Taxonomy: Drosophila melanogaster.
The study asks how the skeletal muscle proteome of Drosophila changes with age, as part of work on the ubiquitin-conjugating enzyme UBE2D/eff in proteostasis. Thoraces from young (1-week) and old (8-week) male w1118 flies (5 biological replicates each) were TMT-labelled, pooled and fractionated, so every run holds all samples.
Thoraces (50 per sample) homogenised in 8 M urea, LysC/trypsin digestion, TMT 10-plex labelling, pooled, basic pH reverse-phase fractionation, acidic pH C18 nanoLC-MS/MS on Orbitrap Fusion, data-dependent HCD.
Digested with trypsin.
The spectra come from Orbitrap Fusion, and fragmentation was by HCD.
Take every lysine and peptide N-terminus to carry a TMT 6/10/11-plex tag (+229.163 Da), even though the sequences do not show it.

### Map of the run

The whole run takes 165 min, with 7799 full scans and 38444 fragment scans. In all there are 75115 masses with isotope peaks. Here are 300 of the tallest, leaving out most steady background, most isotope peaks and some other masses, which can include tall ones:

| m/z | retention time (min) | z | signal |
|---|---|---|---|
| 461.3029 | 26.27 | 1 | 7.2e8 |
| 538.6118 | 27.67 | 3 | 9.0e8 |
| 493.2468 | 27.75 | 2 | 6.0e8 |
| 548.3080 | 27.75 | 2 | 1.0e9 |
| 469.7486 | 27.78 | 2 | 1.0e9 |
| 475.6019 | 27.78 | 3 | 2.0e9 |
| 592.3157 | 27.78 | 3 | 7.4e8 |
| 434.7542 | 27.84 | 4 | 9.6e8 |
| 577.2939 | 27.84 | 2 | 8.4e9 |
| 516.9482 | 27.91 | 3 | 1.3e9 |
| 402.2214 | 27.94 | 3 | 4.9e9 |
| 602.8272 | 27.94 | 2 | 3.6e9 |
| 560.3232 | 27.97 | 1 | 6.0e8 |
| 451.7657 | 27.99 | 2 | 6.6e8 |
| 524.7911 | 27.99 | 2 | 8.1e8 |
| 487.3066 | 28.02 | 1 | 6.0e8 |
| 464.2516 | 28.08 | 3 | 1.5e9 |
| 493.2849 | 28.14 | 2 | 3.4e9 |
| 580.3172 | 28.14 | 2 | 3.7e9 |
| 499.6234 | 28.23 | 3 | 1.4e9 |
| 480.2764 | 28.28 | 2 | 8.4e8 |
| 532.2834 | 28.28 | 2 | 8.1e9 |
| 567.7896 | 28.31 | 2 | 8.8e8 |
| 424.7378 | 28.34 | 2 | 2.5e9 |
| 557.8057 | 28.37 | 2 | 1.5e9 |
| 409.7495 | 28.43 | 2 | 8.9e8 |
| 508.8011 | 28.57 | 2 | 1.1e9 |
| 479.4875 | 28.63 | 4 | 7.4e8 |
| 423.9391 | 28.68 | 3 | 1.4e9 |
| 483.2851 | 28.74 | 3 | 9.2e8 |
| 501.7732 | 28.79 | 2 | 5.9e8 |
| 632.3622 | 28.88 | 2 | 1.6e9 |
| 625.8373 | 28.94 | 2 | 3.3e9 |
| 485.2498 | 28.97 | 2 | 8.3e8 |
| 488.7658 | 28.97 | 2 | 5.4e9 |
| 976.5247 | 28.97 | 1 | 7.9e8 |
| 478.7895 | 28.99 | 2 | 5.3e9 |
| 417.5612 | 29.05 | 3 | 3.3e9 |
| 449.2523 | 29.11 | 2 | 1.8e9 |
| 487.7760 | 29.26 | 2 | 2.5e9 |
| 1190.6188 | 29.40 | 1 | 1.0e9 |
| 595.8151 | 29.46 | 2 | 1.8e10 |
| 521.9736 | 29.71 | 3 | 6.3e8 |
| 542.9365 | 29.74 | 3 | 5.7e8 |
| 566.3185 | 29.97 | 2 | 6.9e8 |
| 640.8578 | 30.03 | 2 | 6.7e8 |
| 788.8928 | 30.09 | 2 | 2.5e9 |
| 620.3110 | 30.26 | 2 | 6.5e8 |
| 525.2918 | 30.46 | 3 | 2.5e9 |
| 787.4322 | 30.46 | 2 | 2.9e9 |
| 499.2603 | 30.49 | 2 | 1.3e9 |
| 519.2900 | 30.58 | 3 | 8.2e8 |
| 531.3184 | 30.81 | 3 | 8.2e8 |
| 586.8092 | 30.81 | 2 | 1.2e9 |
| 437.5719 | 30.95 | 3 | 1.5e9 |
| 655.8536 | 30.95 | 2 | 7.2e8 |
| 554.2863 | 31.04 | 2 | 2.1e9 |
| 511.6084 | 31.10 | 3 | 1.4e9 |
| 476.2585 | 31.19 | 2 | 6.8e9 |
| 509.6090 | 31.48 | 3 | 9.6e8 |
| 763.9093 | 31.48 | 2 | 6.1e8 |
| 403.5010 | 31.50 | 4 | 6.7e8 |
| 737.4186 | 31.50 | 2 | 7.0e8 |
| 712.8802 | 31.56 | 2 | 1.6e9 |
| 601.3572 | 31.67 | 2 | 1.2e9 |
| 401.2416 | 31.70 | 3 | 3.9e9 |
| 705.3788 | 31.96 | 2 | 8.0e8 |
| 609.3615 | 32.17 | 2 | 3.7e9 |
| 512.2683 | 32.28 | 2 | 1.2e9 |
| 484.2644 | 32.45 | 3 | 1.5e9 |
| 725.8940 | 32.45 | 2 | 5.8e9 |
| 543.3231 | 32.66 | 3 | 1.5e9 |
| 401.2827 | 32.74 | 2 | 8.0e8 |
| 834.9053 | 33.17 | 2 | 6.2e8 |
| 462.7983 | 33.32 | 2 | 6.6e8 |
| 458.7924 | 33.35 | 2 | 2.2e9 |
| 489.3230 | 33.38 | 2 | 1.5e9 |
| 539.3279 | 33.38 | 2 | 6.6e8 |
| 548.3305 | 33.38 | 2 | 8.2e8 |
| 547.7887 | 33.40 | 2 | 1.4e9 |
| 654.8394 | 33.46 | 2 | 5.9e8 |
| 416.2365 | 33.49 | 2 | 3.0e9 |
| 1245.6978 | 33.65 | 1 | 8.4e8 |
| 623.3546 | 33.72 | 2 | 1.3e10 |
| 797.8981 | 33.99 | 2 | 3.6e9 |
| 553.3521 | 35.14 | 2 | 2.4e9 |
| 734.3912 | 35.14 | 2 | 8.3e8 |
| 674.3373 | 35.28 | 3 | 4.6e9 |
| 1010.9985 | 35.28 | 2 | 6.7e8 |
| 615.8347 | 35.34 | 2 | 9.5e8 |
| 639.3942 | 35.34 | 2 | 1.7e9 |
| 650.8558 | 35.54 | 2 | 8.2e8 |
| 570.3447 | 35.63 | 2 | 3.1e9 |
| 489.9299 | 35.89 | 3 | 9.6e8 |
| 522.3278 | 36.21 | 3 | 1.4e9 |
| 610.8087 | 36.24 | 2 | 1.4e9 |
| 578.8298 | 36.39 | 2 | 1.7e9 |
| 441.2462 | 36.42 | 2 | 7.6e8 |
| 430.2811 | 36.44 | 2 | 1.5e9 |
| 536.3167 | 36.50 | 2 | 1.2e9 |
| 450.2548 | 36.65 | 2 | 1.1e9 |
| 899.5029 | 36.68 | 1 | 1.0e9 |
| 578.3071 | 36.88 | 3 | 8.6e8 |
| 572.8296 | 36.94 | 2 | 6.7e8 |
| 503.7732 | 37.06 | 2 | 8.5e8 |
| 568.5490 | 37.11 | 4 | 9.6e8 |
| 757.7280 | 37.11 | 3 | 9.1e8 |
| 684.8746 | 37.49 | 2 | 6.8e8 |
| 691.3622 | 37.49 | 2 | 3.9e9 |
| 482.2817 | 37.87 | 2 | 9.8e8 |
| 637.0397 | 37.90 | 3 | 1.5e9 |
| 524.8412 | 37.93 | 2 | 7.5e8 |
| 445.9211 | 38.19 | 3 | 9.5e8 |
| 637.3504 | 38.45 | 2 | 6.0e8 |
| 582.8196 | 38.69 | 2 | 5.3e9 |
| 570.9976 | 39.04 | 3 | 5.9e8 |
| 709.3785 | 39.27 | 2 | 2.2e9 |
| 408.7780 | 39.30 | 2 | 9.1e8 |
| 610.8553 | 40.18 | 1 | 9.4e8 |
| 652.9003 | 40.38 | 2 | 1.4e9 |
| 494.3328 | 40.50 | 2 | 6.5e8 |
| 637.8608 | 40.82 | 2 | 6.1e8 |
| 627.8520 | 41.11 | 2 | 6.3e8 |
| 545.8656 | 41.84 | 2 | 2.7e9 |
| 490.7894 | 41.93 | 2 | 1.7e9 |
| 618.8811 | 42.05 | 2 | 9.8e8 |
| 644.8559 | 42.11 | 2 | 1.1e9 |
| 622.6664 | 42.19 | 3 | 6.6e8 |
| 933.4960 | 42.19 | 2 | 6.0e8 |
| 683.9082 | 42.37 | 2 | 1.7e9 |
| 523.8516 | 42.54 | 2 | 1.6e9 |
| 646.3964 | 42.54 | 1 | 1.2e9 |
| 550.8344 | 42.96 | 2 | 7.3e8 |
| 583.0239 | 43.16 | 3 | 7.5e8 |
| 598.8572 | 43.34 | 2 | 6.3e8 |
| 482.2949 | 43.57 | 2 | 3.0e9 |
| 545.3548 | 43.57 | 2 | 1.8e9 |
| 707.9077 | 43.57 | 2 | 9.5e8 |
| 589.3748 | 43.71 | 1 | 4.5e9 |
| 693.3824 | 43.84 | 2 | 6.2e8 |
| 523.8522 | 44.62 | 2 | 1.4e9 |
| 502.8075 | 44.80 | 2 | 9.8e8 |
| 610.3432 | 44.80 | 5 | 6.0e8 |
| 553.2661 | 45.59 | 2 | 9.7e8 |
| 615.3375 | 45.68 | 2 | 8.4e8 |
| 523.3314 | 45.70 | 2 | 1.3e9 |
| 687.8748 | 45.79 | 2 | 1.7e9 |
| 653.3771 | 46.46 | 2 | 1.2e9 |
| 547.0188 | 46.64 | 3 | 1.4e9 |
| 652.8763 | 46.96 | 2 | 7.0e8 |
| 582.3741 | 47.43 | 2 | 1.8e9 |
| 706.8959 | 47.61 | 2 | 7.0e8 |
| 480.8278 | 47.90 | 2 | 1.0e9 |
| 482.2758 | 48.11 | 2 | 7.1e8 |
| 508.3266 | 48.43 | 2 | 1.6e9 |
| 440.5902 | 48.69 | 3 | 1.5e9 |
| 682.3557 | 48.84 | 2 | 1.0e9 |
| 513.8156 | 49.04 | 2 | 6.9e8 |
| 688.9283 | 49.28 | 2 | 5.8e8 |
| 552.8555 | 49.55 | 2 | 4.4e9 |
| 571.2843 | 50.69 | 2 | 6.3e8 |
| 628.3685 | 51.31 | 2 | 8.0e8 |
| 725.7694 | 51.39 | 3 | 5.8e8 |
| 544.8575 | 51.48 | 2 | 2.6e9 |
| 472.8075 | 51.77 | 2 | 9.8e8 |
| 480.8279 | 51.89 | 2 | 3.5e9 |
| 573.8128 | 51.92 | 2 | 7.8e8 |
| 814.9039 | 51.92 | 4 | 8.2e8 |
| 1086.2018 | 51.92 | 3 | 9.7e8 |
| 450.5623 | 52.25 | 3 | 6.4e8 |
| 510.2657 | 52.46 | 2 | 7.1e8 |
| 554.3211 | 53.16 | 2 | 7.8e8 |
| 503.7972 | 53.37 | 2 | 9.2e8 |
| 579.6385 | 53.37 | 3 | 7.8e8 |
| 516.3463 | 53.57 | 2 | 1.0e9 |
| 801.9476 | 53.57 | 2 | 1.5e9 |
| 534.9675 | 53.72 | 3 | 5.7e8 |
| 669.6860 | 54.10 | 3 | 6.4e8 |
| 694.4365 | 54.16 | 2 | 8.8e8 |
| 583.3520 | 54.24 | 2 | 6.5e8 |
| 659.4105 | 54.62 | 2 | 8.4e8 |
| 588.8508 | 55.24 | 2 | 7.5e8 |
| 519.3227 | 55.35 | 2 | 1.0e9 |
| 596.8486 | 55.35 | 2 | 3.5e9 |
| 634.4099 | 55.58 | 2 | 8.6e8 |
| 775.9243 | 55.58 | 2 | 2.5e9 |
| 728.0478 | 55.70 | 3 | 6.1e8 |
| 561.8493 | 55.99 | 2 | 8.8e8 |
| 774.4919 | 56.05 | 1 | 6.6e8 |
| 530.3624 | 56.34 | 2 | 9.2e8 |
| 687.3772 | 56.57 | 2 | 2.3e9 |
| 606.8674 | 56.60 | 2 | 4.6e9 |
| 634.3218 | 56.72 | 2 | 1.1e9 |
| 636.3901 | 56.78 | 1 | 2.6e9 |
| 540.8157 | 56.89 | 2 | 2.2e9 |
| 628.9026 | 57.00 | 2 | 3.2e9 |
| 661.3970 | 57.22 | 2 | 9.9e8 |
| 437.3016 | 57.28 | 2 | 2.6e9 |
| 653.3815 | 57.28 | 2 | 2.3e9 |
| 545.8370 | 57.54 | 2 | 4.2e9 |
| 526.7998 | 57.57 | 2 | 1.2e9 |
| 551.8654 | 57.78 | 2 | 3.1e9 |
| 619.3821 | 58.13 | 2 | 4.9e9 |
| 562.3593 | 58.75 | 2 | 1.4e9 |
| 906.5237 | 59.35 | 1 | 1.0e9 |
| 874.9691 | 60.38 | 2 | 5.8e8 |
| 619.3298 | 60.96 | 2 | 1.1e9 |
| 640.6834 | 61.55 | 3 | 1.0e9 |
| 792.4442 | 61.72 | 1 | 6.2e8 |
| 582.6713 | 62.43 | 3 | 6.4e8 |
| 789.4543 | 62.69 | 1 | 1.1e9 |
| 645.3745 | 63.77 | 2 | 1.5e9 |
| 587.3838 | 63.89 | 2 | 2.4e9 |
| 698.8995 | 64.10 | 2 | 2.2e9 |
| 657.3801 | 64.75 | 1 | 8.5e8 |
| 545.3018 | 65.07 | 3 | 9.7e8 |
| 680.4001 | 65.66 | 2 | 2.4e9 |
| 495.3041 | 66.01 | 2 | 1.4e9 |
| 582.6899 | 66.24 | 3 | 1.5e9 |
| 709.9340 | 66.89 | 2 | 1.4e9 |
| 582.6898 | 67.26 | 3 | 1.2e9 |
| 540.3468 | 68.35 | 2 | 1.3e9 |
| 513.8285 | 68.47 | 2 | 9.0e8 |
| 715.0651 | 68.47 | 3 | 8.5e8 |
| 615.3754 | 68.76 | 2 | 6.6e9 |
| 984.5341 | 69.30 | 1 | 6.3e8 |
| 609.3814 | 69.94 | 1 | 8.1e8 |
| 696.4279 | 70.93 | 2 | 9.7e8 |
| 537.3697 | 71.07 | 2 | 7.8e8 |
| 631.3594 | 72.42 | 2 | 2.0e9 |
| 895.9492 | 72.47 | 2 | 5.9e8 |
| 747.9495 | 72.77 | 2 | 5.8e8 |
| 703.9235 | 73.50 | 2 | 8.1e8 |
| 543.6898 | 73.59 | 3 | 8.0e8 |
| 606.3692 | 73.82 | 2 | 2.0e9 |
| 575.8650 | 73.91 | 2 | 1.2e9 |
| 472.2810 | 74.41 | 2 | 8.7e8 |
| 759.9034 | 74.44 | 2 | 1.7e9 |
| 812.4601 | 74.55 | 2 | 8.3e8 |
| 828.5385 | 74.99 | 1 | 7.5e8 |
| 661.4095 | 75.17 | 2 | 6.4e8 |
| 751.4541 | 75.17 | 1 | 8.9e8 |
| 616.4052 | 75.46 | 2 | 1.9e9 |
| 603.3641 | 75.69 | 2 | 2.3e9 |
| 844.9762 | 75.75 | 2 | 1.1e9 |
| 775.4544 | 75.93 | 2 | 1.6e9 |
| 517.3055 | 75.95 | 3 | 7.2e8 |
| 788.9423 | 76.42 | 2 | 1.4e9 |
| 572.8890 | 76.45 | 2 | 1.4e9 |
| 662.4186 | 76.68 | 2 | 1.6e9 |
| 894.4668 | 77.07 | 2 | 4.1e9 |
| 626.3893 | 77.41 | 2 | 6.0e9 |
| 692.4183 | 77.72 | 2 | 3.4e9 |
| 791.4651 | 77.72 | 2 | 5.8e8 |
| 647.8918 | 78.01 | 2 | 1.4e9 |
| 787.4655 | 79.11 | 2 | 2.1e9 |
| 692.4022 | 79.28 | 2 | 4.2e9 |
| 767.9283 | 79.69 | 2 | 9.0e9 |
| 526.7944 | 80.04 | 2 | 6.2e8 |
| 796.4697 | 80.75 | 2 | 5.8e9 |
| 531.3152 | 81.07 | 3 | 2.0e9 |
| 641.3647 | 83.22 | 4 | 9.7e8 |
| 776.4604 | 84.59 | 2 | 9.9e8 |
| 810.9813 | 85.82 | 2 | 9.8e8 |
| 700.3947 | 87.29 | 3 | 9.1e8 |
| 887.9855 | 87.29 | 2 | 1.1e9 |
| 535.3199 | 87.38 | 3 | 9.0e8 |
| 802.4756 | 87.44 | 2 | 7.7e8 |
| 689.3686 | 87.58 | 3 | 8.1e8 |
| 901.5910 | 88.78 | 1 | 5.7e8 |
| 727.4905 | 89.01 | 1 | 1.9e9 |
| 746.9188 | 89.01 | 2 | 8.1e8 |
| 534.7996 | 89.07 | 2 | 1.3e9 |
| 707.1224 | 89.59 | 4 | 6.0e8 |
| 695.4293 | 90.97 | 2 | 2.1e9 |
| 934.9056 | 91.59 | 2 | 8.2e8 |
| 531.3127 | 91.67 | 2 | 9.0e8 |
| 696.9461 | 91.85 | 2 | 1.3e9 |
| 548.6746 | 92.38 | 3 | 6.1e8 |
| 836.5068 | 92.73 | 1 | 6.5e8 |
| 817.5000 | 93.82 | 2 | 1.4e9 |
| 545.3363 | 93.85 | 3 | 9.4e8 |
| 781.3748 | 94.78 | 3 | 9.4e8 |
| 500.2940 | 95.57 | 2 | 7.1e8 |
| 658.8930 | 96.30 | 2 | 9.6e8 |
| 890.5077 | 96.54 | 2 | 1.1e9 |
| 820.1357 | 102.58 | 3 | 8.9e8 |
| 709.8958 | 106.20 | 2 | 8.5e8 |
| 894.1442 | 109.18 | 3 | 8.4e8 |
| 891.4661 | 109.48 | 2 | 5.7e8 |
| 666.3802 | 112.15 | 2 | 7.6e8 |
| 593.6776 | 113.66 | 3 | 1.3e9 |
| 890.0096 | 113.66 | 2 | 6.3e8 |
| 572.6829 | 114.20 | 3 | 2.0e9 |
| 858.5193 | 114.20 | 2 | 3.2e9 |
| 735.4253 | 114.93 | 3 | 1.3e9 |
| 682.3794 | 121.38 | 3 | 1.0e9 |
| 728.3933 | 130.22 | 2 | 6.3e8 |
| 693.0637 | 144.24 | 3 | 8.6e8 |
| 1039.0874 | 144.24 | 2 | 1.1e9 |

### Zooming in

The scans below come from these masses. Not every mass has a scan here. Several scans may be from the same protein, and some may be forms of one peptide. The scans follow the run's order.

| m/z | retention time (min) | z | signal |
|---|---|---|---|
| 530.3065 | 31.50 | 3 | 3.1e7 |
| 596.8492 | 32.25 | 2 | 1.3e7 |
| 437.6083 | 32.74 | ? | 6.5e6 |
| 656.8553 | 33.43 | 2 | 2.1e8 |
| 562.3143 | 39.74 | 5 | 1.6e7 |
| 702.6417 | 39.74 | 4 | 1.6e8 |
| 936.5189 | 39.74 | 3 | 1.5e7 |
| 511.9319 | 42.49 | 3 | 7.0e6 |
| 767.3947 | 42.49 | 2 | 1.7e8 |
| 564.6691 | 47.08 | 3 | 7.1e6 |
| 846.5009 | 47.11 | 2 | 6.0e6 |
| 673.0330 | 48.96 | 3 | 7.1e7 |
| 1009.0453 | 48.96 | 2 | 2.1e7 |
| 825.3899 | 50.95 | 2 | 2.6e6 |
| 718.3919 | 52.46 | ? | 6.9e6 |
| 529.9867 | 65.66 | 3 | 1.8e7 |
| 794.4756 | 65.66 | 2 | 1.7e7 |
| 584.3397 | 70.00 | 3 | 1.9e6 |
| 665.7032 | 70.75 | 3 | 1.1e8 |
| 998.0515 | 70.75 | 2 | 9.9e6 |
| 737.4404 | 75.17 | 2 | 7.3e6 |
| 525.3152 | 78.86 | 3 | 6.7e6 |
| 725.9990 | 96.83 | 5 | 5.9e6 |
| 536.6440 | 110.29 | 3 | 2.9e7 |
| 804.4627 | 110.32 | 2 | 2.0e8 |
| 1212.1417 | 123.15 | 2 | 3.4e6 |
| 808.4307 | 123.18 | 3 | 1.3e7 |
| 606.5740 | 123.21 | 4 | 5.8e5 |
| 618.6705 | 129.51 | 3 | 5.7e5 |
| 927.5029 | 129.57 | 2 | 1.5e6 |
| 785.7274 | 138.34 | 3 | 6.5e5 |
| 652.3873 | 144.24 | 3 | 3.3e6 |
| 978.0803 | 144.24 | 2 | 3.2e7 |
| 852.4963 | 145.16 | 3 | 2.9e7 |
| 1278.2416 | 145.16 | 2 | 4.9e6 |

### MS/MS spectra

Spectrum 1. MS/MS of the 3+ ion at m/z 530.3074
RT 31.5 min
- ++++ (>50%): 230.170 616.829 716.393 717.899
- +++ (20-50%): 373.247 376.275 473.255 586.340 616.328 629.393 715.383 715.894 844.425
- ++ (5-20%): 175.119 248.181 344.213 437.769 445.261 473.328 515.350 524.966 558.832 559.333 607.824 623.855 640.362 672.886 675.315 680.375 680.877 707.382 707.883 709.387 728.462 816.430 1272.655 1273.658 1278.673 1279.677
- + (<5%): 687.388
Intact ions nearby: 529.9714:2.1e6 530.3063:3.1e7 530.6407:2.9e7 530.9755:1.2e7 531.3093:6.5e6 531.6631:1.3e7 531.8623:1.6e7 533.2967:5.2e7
Fragment assignments:
376.275,y1
373.247,y4++
437.769,y5++
558.832,y7++
344.213,b1
473.255,b2
586.340,b3
715.383,b4
844.425,b5
515.350,y2-NH3
629.393,y3-NH3
728.462,y4-NH3
445.261,a2
687.388,a4
816.430,a5
230.170,intact tag
First choice: NEIEEVNRK (0.99)
Source protein: Hulk, isoform F (hlk, E1JGY6)

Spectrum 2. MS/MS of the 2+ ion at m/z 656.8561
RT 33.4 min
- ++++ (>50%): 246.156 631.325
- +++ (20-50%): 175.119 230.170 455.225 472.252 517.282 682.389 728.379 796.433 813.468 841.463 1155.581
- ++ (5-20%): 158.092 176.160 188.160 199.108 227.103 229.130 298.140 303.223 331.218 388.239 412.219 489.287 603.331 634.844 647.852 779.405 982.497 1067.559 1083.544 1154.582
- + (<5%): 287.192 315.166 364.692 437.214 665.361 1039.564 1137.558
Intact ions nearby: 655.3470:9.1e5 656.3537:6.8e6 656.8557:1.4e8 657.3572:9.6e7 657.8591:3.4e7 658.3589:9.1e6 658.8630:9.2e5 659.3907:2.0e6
Fragment assignments:
175.119,y1
246.156,y2
472.252,y4
682.389,y6
796.433,y7
982.497,y9
331.218,b1
388.239,b2
517.282,b3
631.325,b4
728.379,b5
841.463,b6
1067.559,b8
158.092,y1-NH3
229.130,y2-NH3
455.225,y4-NH3
665.361,y6-NH3
779.405,y7-NH3
303.223,a1
489.287,a3
603.331,a4
813.468,a6
1039.564,a8
647.852,precursor-H2O++
199.108,int. PE-CO
227.103,int. PE
298.140,int. PEA
230.170,intact tag
First choice: TGENPLPEAR (0.99)
Source protein: Cuticular protein 67B (Cpr67B, Q9VSY0)

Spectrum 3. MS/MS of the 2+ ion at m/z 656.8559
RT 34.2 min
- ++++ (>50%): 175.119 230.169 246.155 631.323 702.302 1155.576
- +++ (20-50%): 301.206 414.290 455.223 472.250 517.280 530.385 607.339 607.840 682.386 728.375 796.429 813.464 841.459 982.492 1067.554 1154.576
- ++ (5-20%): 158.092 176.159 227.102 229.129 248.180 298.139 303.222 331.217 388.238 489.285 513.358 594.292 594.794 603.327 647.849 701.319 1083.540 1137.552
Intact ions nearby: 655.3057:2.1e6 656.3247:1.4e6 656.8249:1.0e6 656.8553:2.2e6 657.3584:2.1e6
The same precursor as scan 2. Recurring here: that scan's b6, b8, y1, y2, y4, y6, y7 and y9.
Fragment assignments:
175.119,y1
246.155,y2
472.250,y4
682.386,y6
796.429,y7
982.492,y9
331.217,b1
388.238,b2
517.280,b3
631.323,b4
728.375,b5
841.459,b6
1067.554,b8
158.092,y1-NH3
229.129,y2-NH3
455.223,y4-NH3
303.222,a1
489.285,a3
603.327,a4
813.464,a6
647.849,precursor-H2O++
227.102,int. PE
298.139,int. PEA
230.169,intact tag
First choice: TGENPLPEAR (0.99)
Source protein: Cuticular protein 67B (Cpr67B, Q9VSY0)

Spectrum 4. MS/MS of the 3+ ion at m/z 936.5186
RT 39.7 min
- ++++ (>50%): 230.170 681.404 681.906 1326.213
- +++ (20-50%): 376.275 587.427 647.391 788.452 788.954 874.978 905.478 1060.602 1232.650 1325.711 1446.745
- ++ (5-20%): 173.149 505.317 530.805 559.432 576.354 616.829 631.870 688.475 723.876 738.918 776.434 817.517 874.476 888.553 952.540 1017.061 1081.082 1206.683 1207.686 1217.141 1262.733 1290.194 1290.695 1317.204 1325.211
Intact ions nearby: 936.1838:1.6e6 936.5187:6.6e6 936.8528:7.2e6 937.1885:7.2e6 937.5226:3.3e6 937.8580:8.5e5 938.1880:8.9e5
Fragment assignments:
376.275,y1
505.317,y2
576.354,y3
647.391,y4
776.434,y5
905.478,y6
1262.733,y7
631.870,y7++
681.404,y8++
738.918,y9++
788.452,y10++
874.476,y12++
587.427,b1
688.475,b2
817.517,b3
888.553,b4
1060.602,b6
530.805,b6++
1232.650,b8
616.829,b8++
1446.745,b10
723.876,b10++
1081.082,b14++
559.432,a1
230.170,intact tag
681.906,y8++ M+1
788.954,y10++ M+1
874.978,y12++ M+1
First choice: KTEAGDGDVDVKEEAAEK (0.99)
Source protein: Sh3beta, isoform D (Sh3beta, M9MSK4)

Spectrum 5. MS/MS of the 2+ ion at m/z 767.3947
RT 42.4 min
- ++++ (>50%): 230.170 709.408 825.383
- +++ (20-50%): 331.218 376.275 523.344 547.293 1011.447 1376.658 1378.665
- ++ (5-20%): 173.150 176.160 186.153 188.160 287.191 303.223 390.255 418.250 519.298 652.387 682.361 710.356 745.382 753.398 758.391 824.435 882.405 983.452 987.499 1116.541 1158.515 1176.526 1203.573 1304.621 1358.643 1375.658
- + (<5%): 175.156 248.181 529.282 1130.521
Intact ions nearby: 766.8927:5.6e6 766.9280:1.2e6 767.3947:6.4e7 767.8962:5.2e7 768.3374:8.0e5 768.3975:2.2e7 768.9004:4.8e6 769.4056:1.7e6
Fragment assignments:
376.275,y1
523.344,y2
652.387,y3
709.408,y4
824.435,y5
987.499,y6
1116.541,y7
1203.573,y8
331.218,b1
418.250,b2
547.293,b3
710.356,b4
825.383,b5
882.405,b6
1011.447,b7
1158.515,b8
529.282,b3-H2O
303.223,a1
390.255,a2
519.298,a3
682.361,a4
983.452,a7
1130.521,a8
758.391,precursor-H2O++
230.170,intact tag
First choice: TSEYDGEFK (0.99)
Source protein: Eukaryotic translation initiation factor 2 subunit 1 (eIF2alpha, P41374)

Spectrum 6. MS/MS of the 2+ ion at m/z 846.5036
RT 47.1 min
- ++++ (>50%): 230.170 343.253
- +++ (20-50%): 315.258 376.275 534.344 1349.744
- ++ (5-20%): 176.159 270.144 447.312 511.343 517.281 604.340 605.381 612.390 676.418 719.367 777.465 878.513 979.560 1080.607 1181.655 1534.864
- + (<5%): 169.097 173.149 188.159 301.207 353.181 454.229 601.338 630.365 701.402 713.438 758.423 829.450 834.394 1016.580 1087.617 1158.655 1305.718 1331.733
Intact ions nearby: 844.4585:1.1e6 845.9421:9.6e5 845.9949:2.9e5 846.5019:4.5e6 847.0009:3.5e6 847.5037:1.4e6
Fragment assignments:
376.275,y1
447.312,y2
534.344,y3
605.381,y4
676.418,y5
777.465,y6
878.513,y7
979.560,y8
1080.607,y9
1181.655,y10
1349.744,y12
343.253,b1
511.343,b3
612.390,b4
713.438,b5
1016.580,b8
1087.617,b9
1158.655,b10
1331.733,y12-H2O
315.258,a1
169.097,int. PA
270.144,int. PAT
230.170,intact tag
First choice: LPATTTTTAASAK (0.99)
Source protein: Sh3beta, isoform D (Sh3beta, M9MSK4)

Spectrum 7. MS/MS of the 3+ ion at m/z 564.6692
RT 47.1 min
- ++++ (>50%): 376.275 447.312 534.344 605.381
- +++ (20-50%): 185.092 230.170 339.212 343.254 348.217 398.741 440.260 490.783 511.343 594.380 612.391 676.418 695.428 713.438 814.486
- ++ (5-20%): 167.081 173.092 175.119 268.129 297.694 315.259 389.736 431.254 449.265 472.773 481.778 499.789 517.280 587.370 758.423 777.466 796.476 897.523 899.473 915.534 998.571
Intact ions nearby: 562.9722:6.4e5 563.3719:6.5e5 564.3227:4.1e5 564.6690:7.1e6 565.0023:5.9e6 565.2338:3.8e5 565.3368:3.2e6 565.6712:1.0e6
The same neutral mass as scan 6, at another charge and at about the same time. Recurring here: scan 6's b4, b5, y1, y2, y3, y4, y5 and y6.
Fragment assignments:
376.275,y1
447.312,y2
534.344,y3
605.381,y4
676.418,y5
777.466,y6
343.254,b1
511.343,b3
612.391,b4
713.438,b5
814.486,b6
915.534,b7
587.370,y4-H2O
594.380,b4-H2O
695.428,b5-H2O
796.476,b6-H2O
897.523,b7-H2O
998.571,b8-H2O
315.259,a1
173.092,int. AT
230.170,intact tag
First choice: LPATTTTTAASAK (0.99)
Source protein: Sh3beta, isoform D (Sh3beta, M9MSK4)

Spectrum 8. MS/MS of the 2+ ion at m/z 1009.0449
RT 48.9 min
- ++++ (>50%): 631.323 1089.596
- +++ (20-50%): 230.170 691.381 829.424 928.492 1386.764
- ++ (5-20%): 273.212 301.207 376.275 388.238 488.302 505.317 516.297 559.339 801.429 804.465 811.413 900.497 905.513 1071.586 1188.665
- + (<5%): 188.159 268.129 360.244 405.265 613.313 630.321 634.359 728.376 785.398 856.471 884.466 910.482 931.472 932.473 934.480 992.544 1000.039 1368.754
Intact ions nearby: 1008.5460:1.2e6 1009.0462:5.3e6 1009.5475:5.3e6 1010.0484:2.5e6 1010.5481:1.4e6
Fragment assignments:
376.275,y1
505.317,y2
634.359,y3
691.381,y4
804.465,y5
905.513,y6
992.544,y7
1089.596,y8
1188.665,y9
1386.764,y11
301.207,b1
388.238,b2
516.297,b3
631.323,b4
728.376,b5
829.424,b6
928.492,b7
1071.586,y8-H2O
1368.754,y11-H2O
613.313,b4-H2O
811.413,b6-H2O
910.482,b7-H2O
273.212,a1
360.244,a2
488.302,a3
801.429,a6
900.497,a7
1000.039,precursor-H2O++
230.170,intact tag
First choice: ASQDPTVPSTIGEEK (0.99)
Source protein: hydroxyacylglutathione hydrolase (CG4365-RC, H1UUD4)

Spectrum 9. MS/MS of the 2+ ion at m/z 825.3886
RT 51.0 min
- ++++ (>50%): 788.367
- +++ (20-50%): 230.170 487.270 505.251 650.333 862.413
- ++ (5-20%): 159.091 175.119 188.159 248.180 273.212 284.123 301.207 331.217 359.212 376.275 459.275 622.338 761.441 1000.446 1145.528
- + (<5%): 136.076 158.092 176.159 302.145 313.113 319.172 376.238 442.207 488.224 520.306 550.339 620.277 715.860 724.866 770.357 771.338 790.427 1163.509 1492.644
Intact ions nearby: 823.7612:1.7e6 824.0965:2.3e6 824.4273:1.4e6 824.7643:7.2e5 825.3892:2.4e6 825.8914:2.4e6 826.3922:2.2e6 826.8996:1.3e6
Fragment assignments:
175.119,y1
319.172,y3
505.251,y4
620.277,y5
788.367,y7
1000.446,y9
1163.509,y10
359.212,b1
487.270,b2
650.333,b3
862.413,b5
1145.528,b8
158.092,y1-NH3
302.145,y3-NH3
488.224,y4-NH3
770.357,y7-H2O
771.338,y7-NH3
331.217,a1
459.275,a2
622.338,a3
284.123,int. DPA
136.076,imm. Y
159.091,imm. W
230.170,intact tag
First choice: EQYPDPADWSGR (0.99)
Source protein: AT28824p (Pgm2a, Q86NU8)

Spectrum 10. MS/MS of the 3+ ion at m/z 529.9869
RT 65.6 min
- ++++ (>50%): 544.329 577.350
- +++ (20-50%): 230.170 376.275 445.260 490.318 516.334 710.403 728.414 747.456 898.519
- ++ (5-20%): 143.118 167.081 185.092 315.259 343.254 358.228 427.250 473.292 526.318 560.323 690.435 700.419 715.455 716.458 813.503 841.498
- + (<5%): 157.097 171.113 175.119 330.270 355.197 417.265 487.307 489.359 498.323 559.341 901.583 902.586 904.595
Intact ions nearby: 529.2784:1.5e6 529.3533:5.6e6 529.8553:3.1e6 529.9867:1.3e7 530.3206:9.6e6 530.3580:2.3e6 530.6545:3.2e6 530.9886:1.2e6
Fragment assignments:
376.275,y1
490.318,y2
577.350,y3
690.435,y4
747.456,y5
358.228,b2
445.260,b3
544.329,b4
728.414,b6
841.498,b7
898.519,b8
473.292,y2-NH3
559.341,y3-H2O
560.323,y3-NH3
427.250,b3-H2O
526.318,b4-H2O
710.403,b6-H2O
417.265,a3
516.334,a4
700.419,a6
813.503,a7
143.118,int. LG-CO
157.097,int. PS-CO
167.081,int. PS-H2O
171.113,int. LG
185.092,int. PS
355.197,int. ASVP
230.170,intact tag
First choice: GASVPSLGLSNK (0.99)
Source protein: Elongator complex protein 2 (Elp2, Q7K4B3)

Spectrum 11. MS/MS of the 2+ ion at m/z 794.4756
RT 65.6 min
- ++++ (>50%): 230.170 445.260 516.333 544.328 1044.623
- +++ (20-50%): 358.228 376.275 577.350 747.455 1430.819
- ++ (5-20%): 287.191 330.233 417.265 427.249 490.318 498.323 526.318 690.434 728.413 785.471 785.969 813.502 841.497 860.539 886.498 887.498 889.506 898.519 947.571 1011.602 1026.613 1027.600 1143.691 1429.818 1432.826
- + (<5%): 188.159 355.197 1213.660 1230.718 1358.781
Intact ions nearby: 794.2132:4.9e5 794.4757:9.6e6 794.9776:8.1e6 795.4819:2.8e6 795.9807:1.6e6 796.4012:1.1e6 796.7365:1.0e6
The same neutral mass as scan 10, in a different charge state and at about the same time. Recurring here: scan 10's b6, b7, b8, y1, y2, y3, y4 and y5.
Fragment assignments:
376.275,y1
490.318,y2
577.350,y3
690.434,y4
747.455,y5
860.539,y6
947.571,y7
1044.623,y8
1143.691,y9
1230.718,y10
287.191,b1
358.228,b2
445.260,b3
544.328,b4
728.413,b6
841.497,b7
898.519,b8
1011.602,b9
1026.613,y8-H2O
1027.600,y8-NH3
427.249,b3-H2O
526.318,b4-H2O
330.233,a2
417.265,a3
516.333,a4
813.502,a7
785.471,precursor-H2O++
785.969,precursor-NH3++
355.197,int. ASVP
230.170,intact tag
First choice: GASVPSLGLSNK (0.99)
Source protein: Elongator complex protein 2 (Elp2, Q7K4B3)

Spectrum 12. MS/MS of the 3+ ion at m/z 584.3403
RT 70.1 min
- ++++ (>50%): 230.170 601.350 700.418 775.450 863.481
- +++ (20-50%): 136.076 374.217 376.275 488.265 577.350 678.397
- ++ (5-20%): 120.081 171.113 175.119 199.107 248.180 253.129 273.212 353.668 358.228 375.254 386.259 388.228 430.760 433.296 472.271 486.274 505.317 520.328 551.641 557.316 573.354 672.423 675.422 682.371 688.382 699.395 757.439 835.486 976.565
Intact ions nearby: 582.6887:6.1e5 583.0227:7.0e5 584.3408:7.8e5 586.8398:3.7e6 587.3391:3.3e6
Fragment assignments:
376.275,y1
433.296,y2
520.328,y3
577.350,y4
678.397,y5
775.450,y6
388.228,y6++
488.265,b3
601.350,b4
700.418,b5
863.481,b6
976.565,b7
757.439,y6-H2O
573.354,a4
672.423,a5
835.486,a6
171.113,int. GI
199.107,int. PT
136.076,imm. Y
230.170,intact tag
First choice: SNGIVYLPTGSGK (0.99)
Source protein: Endoribonuclease Dcr-2 (Dcr-2, A1ZAW0)

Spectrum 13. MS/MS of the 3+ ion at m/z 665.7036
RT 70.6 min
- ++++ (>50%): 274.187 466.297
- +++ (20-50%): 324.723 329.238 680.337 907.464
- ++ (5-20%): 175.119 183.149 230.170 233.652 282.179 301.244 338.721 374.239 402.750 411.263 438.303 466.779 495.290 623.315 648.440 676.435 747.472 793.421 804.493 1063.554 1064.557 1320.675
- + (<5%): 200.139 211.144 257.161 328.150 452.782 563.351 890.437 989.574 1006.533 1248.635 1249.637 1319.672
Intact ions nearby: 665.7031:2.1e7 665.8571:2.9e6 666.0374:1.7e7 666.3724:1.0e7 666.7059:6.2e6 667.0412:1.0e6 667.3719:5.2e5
Fragment assignments:
175.119,y1
274.187,y2
623.315,y5
680.337,y6
793.421,y7
907.464,y8
1006.533,y9
1063.554,y10
1248.635,y12
1319.672,y13
329.238,b1
466.297,b2
233.652,b2++
563.351,b3
282.179,b3++
676.435,b4
338.721,b4++
747.472,b5
374.239,b5++
804.493,b6
402.750,b6++
466.779,b7++
989.574,b8
495.290,b8++
257.161,y2-NH3
890.437,y8-NH3
301.244,a1
438.303,a2
648.440,a4
183.149,int. PL-CO
211.144,int. PL
230.170,intact tag
1064.557,y10 M+1
1249.637,y12 M+1
1320.675,y13 M+1
First choice: VHPLAGQGVNLGFSDVR (0.99)
Source protein: Ubiquinone biosynthesis monooxygenase COQ6, mitochondrial (Coq6, Q9VMQ5)

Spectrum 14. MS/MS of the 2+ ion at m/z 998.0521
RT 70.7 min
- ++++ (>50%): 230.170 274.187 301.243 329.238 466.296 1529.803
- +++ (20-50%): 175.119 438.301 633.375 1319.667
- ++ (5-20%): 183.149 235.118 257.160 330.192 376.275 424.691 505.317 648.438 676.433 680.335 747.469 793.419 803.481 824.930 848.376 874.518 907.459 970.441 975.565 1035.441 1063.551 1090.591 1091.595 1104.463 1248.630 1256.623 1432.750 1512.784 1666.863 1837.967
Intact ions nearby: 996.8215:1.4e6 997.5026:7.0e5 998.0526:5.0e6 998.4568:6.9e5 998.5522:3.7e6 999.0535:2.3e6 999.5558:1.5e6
The same neutral mass as scan 13, at another charge and at about the same time. Shared peaks include scan 13's y1, y2, y6, y7, y8, y10, y12 and y13.
Fragment assignments:
175.119,y1
274.187,y2
680.335,y6
793.419,y7
907.459,y8
1063.551,y10
1248.630,y12
1319.667,y13
1432.750,y14
1529.803,y15
1666.863,y16
329.238,b1
466.296,b2
676.433,b4
747.469,b5
257.160,y2-NH3
1512.784,y15-NH3
824.930,y16-H2O++
301.243,a1
438.301,a2
648.438,a4
235.118,int. HP
230.170,intact tag
First choice: VHPLAGQGVNLGFSDVR (0.99)
Source protein: Ubiquinone biosynthesis monooxygenase COQ6, mitochondrial (Coq6, Q9VMQ5)

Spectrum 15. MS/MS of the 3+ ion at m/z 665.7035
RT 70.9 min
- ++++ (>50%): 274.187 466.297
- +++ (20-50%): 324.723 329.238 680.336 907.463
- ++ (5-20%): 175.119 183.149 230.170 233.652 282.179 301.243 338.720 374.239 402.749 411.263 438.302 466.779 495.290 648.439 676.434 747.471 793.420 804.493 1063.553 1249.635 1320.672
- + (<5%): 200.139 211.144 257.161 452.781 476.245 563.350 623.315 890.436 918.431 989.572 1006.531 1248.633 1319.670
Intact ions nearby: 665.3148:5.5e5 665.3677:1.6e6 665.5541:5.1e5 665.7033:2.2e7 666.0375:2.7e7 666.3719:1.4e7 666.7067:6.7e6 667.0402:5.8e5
The same precursor as scan 13 and at about the same time. The peaks in common include that scan's y5, y6, y7, y8, y9, y10, y12 and y13.
Fragment assignments:
175.119,y1
274.187,y2
476.245,y4
623.315,y5
680.336,y6
793.420,y7
907.463,y8
1006.531,y9
1063.553,y10
1248.633,y12
1319.670,y13
329.238,b1
466.297,b2
233.652,b2++
563.350,b3
282.179,b3++
676.434,b4
338.720,b4++
747.471,b5
374.239,b5++
804.493,b6
402.749,b6++
466.779,b7++
989.572,b8
495.290,b8++
257.161,y2-NH3
890.436,y8-NH3
301.243,a1
438.302,a2
648.439,a4
183.149,int. PL-CO
211.144,int. PL
230.170,intact tag
1249.635,y12 M+1
1320.672,y13 M+1
First choice: VHPLAGQGVNLGFSDVR (0.99)
Source protein: Ubiquinone biosynthesis monooxygenase COQ6, mitochondrial (Coq6, Q9VMQ5)

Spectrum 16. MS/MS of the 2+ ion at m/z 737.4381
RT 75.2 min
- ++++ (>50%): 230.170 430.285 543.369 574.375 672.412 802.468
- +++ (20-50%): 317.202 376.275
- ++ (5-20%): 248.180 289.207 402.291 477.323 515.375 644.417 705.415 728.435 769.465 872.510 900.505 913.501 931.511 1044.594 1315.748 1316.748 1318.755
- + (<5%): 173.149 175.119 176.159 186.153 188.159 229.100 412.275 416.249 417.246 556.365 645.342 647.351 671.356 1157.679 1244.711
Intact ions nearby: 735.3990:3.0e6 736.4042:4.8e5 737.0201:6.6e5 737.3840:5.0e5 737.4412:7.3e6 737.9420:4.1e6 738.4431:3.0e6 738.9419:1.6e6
Fragment assignments:
376.275,y1
477.323,y2
574.375,y3
705.415,y4
802.468,y5
931.511,y6
1044.594,y7
1157.679,y8
317.202,b1
430.285,b2
543.369,b3
672.412,b4
769.465,b5
900.505,b6
556.365,y3-H2O
913.501,y6-H2O
412.275,b2-H2O
289.207,a1
402.291,a2
515.375,a3
644.417,a4
872.510,a6
728.435,precursor-H2O++
229.100,int. PM
230.170,intact tag
First choice: SLLEPMPTK (0.99)
Source protein: Endoribonuclease Dcr-2 (Dcr-2, A1ZAW0)

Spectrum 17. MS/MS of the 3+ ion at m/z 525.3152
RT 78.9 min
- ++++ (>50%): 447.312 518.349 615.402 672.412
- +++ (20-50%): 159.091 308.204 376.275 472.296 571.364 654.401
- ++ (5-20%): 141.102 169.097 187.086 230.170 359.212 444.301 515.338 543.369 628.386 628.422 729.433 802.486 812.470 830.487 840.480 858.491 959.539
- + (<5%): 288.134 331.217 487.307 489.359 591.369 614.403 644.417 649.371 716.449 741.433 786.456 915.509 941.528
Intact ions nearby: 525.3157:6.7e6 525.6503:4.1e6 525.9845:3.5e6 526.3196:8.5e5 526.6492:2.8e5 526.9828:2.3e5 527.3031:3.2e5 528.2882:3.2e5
Fragment assignments:
376.275,y1
447.312,y2
518.349,y3
615.402,y4
308.204,y4++
716.449,y5
359.212,b1
472.296,b2
571.364,b3
672.412,b4
858.491,b5
959.539,b6
654.401,b4-H2O
840.480,b5-H2O
941.528,b6-H2O
331.217,a1
444.301,a2
543.369,a3
644.417,a4
141.102,int. PA-CO
169.097,int. PA
288.134,int. TW
159.091,imm. W
230.170,intact tag
First choice: ELVTWTPAAK (0.99)
Source protein: Nucleoside diphosphate kinase (awd, P08879)

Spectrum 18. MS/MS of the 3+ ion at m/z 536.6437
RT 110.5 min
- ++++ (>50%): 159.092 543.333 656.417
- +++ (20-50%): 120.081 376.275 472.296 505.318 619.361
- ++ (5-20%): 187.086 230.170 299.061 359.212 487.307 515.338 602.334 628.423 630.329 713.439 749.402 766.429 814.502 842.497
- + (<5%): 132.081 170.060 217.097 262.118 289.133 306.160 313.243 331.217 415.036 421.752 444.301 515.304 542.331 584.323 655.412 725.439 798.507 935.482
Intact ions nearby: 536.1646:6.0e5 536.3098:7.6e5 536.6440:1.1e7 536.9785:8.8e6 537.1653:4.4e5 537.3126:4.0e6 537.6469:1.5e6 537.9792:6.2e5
Fragment assignments:
376.275,y1
505.318,y2
619.361,y3
766.429,y4
359.212,b1
472.296,b2
543.333,b3
656.417,b4
842.497,b5
487.307,y2-H2O
602.334,y3-NH3
749.402,y4-NH3
935.482,y5-NH3
331.217,a1
444.301,a2
515.338,a3
628.423,a4
814.502,a5
262.118,int. FN
120.081,imm. F
159.092,imm. W
230.170,intact tag
First choice: EIALWFNEK (0.99)
Source protein: Nucleoside diphosphate kinase (awd, P08879)

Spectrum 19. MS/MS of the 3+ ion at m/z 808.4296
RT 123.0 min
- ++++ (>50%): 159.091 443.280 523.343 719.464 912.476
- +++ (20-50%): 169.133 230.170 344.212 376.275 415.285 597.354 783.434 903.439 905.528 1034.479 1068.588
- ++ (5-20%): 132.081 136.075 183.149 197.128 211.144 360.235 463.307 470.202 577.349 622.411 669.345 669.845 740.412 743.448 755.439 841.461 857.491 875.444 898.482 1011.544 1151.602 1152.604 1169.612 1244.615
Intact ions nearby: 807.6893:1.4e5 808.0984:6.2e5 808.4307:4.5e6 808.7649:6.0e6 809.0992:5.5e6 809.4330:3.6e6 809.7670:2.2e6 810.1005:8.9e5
Fragment assignments:
376.275,y1
523.343,y2
622.411,y3
719.464,y4
360.235,y4++
905.528,y6
344.212,b1
443.280,b2
597.354,b4
783.434,b5
912.476,b6
1011.544,b7
1169.612,b9
669.845,y9-NH3++
1151.602,b9-H2O
415.285,a2
755.439,a5
169.133,int. VP-CO
197.128,int. VP
470.202,int. PGWE
136.075,imm. Y
159.091,imm. W
230.170,intact tag
1152.604,b9-H2O M+1
First choice: NVPGWEVGTWYGEPVFK (0.99)
Source protein: NADH dehydrogenase [ubiquinone] 1 alpha subcomplex subunit 13 (ND-B16.6, Q9W402)

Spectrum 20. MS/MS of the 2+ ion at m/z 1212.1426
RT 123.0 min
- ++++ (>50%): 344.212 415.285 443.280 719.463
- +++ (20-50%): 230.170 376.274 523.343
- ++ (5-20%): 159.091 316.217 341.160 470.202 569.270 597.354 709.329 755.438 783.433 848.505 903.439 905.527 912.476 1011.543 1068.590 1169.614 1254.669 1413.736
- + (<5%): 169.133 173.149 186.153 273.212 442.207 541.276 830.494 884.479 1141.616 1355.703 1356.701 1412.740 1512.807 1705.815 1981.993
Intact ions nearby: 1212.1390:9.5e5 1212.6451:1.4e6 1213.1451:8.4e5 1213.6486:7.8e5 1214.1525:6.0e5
Same neutral mass as scan 19, in a different charge state and at about the same time. The peaks in common include that scan's b5, b6, b7, b9, y1, y2, y4 and y6.
Fragment assignments:
376.274,y1
523.343,y2
719.463,y4
848.505,y5
905.527,y6
1068.590,y7
1254.669,y8
1412.740,y10
344.212,b1
443.280,b2
597.354,b4
783.433,b5
912.476,b6
1011.543,b7
1169.614,b9
1355.703,b10
830.494,y5-H2O
316.217,a1
415.285,a2
755.438,a5
884.479,a6
1141.616,a9
341.160,int. PGW
470.202,int. PGWE
569.270,int. PGWEV
159.091,imm. W
230.170,intact tag
1356.701,b10 M+1
1413.736,y10 M+1
First choice: NVPGWEVGTWYGEPVFK (0.99)
Source protein: NADH dehydrogenase [ubiquinone] 1 alpha subcomplex subunit 13 (ND-B16.6, Q9W402)

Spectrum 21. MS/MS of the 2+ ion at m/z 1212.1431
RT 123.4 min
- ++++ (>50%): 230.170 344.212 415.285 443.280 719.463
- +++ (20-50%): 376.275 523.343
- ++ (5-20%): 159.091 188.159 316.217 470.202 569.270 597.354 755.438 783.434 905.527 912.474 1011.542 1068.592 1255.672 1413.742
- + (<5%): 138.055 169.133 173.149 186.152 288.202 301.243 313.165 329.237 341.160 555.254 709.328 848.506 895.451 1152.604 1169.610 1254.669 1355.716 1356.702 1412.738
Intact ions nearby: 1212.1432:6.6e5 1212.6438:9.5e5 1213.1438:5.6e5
The same precursor as scan 20 and at about the same time. Recurring here: that scan's y1, y2, y4, y5, y6, y7, y8 and y10.
Fragment assignments:
376.275,y1
523.343,y2
719.463,y4
848.506,y5
905.527,y6
1068.592,y7
1254.669,y8
1412.738,y10
344.212,b1
443.280,b2
597.354,b4
783.434,b5
912.474,b6
1011.542,b7
1169.610,b9
895.451,b6-NH3
316.217,a1
415.285,a2
755.438,a5
341.160,int. PGW
470.202,int. PGWE
569.270,int. PGWEV
159.091,imm. W
230.170,intact tag
1255.672,y8 M+1
1413.742,y10 M+1
First choice: NVPGWEVGTWYGEPVFK (0.99)
Source protein: NADH dehydrogenase [ubiquinone] 1 alpha subcomplex subunit 13 (ND-B16.6, Q9W402)

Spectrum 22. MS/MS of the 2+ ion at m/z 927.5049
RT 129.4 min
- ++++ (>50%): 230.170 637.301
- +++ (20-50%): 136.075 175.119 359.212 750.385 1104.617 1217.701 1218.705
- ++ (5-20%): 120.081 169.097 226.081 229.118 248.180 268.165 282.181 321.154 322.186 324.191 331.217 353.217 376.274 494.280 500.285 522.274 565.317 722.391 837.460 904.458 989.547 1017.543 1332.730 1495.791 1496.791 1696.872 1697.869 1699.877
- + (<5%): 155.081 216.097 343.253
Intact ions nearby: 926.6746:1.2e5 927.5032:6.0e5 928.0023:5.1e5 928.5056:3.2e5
Fragment assignments:
175.119,y1
837.460,y7
1104.617,y10
1217.701,y11
1332.730,y12
1495.791,y13
359.212,b1
522.274,b2
637.301,b3
750.385,b4
904.458,b6
1017.543,b7
321.154,y2-NH3
331.217,a1
494.280,a2
722.391,a4
989.547,a7
155.081,int. PG
169.097,int. PA
229.118,int. DL
268.165,int. LPG
282.181,int. LPA
353.217,int. PALA
500.285,int. PALAF
120.081,imm. F
136.075,imm. Y
230.170,intact tag
1218.705,y11 M+1
1496.791,y13 M+1
First choice: EYDLPGLPALAFYR (0.99)
Source protein: Hulk, isoform F (hlk, E1JGY6)

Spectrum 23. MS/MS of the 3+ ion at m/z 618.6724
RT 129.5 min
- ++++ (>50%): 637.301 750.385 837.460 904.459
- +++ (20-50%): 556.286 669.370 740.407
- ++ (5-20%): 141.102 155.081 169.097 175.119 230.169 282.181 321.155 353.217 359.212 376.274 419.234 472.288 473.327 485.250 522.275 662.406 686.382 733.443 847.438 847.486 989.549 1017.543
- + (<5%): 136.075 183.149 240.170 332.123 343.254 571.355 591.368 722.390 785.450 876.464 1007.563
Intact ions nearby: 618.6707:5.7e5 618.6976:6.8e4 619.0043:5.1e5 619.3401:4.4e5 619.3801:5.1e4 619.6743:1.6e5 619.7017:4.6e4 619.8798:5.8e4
Same neutral mass as scan 22, in a different charge state and at about the same time. Shared peaks include scan 22's b1, b2, b3, b4, b6, b7, y1 and y7.
Fragment assignments:
175.119,y1
485.250,y3
556.286,y4
669.370,y5
740.407,y6
837.460,y7
419.234,y7++
1007.563,y9
359.212,b1
522.275,b2
637.301,b3
750.385,b4
847.438,b5
904.459,b6
1017.543,b7
321.155,y2-NH3
722.390,a4
876.464,a6
989.549,a7
141.102,int. PA-CO
155.081,int. PG
169.097,int. PA
282.181,int. LPA
353.217,int. PALA
136.075,imm. Y
230.169,intact tag
First choice: EYDLPGLPALAFYR (0.99)
Source protein: Hulk, isoform F (hlk, E1JGY6)

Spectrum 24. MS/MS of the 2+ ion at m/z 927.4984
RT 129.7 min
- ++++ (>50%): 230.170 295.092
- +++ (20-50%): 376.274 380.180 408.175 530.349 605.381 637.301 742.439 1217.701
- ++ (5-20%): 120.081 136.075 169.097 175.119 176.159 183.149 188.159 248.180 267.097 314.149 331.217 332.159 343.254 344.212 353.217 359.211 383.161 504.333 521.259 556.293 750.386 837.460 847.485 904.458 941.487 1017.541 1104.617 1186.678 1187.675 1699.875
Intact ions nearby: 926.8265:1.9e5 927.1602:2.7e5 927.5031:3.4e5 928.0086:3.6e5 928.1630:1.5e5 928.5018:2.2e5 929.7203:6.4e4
The same precursor as scan 22 and at about the same time. The peaks in common include that scan's b3, b4, b6, b7, y1, y7, y10 and y11.
Fragment assignments:
175.119,y1
837.460,y7
1104.617,y10
1217.701,y11
359.211,b1
637.301,b3
750.386,b4
904.458,b6
1017.541,b7
331.217,a1
353.217,int. PALA
120.081,imm. F
136.075,imm. Y
230.170,intact tag
First choice: EYDLPGLPALAFYR (0.99)
Source protein: Hulk, isoform F (hlk, E1JGY6)

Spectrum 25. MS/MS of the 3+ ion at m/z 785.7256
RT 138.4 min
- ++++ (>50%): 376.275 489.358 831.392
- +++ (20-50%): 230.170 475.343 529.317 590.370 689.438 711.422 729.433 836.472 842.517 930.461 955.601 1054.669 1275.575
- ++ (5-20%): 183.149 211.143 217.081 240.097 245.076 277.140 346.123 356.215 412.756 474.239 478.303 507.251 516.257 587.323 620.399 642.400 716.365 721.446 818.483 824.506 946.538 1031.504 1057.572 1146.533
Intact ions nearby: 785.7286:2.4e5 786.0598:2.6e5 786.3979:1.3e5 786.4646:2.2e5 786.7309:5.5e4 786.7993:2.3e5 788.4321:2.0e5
Fragment assignments:
376.275,y1
489.358,y2
620.399,y3
721.446,y4
836.472,y5
474.239,b2
587.323,b3
716.365,b4
831.392,b5
930.461,b6
1031.504,b7
1146.533,b8
1275.575,b9
217.081,int. TD
245.076,int. ED
346.123,int. TDE
230.170,intact tag
First choice: DEIEDVTDEMLDTMIK (0.99)
Source protein: Hulk, isoform F (hlk, E1JGY6)

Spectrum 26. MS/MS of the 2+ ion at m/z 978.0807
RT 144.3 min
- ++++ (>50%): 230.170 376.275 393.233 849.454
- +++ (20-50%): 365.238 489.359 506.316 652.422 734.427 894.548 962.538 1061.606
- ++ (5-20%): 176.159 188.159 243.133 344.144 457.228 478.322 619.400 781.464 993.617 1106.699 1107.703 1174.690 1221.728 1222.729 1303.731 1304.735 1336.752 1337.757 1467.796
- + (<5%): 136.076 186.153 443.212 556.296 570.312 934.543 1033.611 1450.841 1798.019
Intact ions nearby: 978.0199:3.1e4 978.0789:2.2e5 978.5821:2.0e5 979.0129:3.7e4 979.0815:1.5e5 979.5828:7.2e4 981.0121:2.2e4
Fragment assignments:
376.275,y1
489.359,y2
652.422,y3
781.464,y4
894.548,y5
993.617,y6
1106.699,y7
1221.728,y8
1336.752,y9
393.233,b1
506.316,b2
619.400,b3
734.427,b4
849.454,b5
962.538,b6
1061.606,b7
1174.690,b8
1303.731,b9
365.238,a1
478.322,a2
934.543,a6
1033.611,a7
243.133,int. LE
344.144,int. LDD
443.212,int. DDLV
457.228,int. LLDD
136.076,imm. Y
230.170,intact tag
1107.703,y7 M+1
1222.729,y8 M+1
1304.735,b9 M+1
1337.757,y9 M+1
First choice: YLLDDLVLEYIK (0.99)
Source protein: Nicotinamide-nucleotide adenylyltransferase (Nmnat, Q9VC03)

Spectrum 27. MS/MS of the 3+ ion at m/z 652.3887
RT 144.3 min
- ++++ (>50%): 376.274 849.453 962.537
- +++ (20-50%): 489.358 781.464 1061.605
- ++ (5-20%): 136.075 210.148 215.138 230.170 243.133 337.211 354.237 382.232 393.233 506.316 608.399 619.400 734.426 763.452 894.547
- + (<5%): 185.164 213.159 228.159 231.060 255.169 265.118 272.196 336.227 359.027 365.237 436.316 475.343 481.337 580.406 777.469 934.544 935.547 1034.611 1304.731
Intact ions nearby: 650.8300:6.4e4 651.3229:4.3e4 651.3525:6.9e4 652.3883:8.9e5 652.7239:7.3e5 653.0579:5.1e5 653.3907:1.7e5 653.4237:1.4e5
Same neutral mass as scan 26, in a different charge state and at about the same time. Recurring here: that scan's b4, b5, b6, b7, y1, y2, y4 and y5.
Fragment assignments:
376.274,y1
489.358,y2
781.464,y4
894.547,y5
393.233,b1
506.316,b2
619.400,b3
734.426,b4
849.453,b5
962.537,b6
1061.605,b7
763.452,y4-H2O
382.232,y4-H2O++
365.237,a1
934.544,a6
185.164,int. LV-CO
213.159,int. LV
215.138,int. LE-CO
231.060,int. DD
243.133,int. LE
136.075,imm. Y
230.170,intact tag
935.547,a6 M+1
First choice: YLLDDLVLEYIK (0.99)
Source protein: Nicotinamide-nucleotide adenylyltransferase (Nmnat, Q9VC03)

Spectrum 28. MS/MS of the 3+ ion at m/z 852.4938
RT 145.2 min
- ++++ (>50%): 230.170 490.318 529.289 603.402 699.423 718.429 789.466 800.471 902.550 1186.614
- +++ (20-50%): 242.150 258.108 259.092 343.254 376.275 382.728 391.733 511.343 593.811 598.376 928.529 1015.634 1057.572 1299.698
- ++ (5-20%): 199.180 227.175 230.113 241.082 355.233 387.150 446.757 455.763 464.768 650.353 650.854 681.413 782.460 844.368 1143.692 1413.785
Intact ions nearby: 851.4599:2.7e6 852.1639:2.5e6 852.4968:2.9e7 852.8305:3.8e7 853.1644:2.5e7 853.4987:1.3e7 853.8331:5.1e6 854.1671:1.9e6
Fragment assignments:
376.275,y1
490.318,y2
603.402,y3
718.429,y4
789.466,y5
902.550,y6
1015.634,y7
1143.692,y8
343.254,b1
511.343,b3
598.376,b4
699.423,b5
800.471,b6
928.529,b7
1057.572,b8
1186.614,b9
1299.698,b10
681.413,b5-H2O
782.460,b6-H2O
199.180,int. LL-CO
227.175,int. LL
230.113,int. TQ
241.082,int. EE-H2O
242.150,int. LQ
258.108,int. QE
259.092,int. EE
355.233,int. LLQ
387.150,int. QEE
230.170,intact tag
First choice: LPASTTQEELLQLIADLNK (0.99)
Source protein: Bifunctional methylenetetrahydrofolate dehydrogenase/cyclohydrolase, mitochondrial (Nmdmc, Q04448)

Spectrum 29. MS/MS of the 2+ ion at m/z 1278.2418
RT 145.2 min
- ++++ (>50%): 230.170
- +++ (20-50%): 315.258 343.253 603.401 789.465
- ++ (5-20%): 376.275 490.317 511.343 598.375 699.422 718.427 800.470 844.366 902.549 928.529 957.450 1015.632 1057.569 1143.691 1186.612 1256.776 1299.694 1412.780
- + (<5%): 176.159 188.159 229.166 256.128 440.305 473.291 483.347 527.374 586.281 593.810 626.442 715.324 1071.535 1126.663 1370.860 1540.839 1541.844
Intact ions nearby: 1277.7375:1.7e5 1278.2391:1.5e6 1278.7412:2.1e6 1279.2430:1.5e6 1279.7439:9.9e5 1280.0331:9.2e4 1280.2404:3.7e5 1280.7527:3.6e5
Same neutral mass as scan 28, at another charge and at about the same time. The peaks in common include that scan's y1, y2, y3, y4, y5, y6, y7 and y8.
Fragment assignments:
376.275,y1
490.317,y2
603.401,y3
718.427,y4
789.465,y5
902.549,y6
1015.632,y7
1143.691,y8
1256.776,y9
343.253,b1
440.305,b2
511.343,b3
598.375,b4
699.422,b5
800.470,b6
928.529,b7
1057.569,b8
1186.612,b9
1299.694,b10
1412.780,b11
1540.839,b12
473.291,y2-NH3
1126.663,y8-NH3
315.258,a1
483.347,a3
256.128,int. PAS
586.281,int. PASTTQ
230.170,intact tag
1541.844,b12 M+1
First choice: LPASTTQEELLQLIADLNK (0.99)
Source protein: Bifunctional methylenetetrahydrofolate dehydrogenase/cyclohydrolase, mitochondrial (Nmdmc, Q04448)

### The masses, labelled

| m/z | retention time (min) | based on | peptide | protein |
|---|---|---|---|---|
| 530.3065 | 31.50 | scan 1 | NEIEEVNRK | hlk |
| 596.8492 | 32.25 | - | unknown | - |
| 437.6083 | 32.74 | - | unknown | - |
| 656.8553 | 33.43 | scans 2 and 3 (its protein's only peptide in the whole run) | TGENPLPEAR | Cpr67B (rests on one peptide) |
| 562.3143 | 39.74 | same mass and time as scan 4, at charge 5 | KTEAGDGDVDVKEEAAEK | Sh3beta |
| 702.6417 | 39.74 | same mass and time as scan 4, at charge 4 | KTEAGDGDVDVKEEAAEK | Sh3beta |
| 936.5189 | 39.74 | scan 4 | KTEAGDGDVDVKEEAAEK | Sh3beta |
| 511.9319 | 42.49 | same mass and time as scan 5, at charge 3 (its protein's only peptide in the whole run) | TSEYDGEFK | eIF2alpha (rests on one peptide) |
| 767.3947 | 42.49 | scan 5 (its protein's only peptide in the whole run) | TSEYDGEFK | eIF2alpha (rests on one peptide) |
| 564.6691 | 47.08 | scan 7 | LPATTTTTAASAK | Sh3beta |
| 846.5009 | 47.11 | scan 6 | LPATTTTTAASAK | Sh3beta |
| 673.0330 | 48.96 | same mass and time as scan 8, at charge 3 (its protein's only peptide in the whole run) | ASQDPTVPSTIGEEK | hydroxyacylglutathione hydrolase (H1UUD4) (rests on one peptide) |
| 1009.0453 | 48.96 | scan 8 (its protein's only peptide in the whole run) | ASQDPTVPSTIGEEK | hydroxyacylglutathione hydrolase (H1UUD4) (rests on one peptide) |
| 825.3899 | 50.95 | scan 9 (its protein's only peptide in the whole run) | EQYPDPADWSGR | Pgm2a (rests on one peptide) |
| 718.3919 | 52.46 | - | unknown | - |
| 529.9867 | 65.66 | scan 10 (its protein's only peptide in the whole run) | GASVPSLGLSNK | Elp2 (rests on one peptide) |
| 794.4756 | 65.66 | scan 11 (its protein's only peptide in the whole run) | GASVPSLGLSNK | Elp2 (rests on one peptide) |
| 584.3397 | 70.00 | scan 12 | SNGIVYLPTGSGK | Dcr-2 |
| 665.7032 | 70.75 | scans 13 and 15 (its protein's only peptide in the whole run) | VHPLAGQGVNLGFSDVR | Coq6 (rests on one peptide) |
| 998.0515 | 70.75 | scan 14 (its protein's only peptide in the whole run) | VHPLAGQGVNLGFSDVR | Coq6 (rests on one peptide) |
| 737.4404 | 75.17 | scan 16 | SLLEPMPTK | Dcr-2 |
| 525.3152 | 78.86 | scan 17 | ELVTWTPAAK | awd |
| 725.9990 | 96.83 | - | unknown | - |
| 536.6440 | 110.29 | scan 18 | EIALWFNEK | awd |
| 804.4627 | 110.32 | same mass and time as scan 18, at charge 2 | EIALWFNEK | awd |
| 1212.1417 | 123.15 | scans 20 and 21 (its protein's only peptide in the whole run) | NVPGWEVGTWYGEPVFK | ND-B16.6 (rests on one peptide) |
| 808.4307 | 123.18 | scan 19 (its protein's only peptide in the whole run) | NVPGWEVGTWYGEPVFK | ND-B16.6 (rests on one peptide) |
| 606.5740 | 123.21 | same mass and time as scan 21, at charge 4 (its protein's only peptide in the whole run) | NVPGWEVGTWYGEPVFK | ND-B16.6 (rests on one peptide) |
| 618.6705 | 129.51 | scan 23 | EYDLPGLPALAFYR | hlk |
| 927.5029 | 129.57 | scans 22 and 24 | EYDLPGLPALAFYR | hlk |
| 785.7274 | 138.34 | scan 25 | DEIEDVTDEMLDTMIK | hlk |
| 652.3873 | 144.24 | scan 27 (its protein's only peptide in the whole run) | YLLDDLVLEYIK | Nmnat (rests on one peptide) |
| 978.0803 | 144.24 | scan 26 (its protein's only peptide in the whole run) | YLLDDLVLEYIK | Nmnat (rests on one peptide) |
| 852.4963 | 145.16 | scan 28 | LPASTTQEELLQLIADLNK | Nmdmc |
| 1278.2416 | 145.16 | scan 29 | LPASTTQEELLQLIADLNK | Nmdmc |

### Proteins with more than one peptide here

- Scans 1, 22, 23, 24 and 25: 3 peptides of Hulk, isoform F (hlk, E1JGY6). These scans cover residues 381-396, 870-883 and 1639-1647 of its 1786 residues.
- Scans 4, 6 and 7: 2 peptides of Sh3beta, isoform D (Sh3beta, M9MSK4). These scans cover residues 138-155 and 184-196 of its 216 residues.
- Scans 12 and 16: 2 peptides of Endoribonuclease Dcr-2 (Dcr-2, A1ZAW0). These scans cover residues 22-34 and 1060-1068 of its 1722 residues.
- Scans 17 and 18: 2 peptides of Nucleoside diphosphate kinase (awd, P08879). These scans cover residues 130-148 of its 153 residues.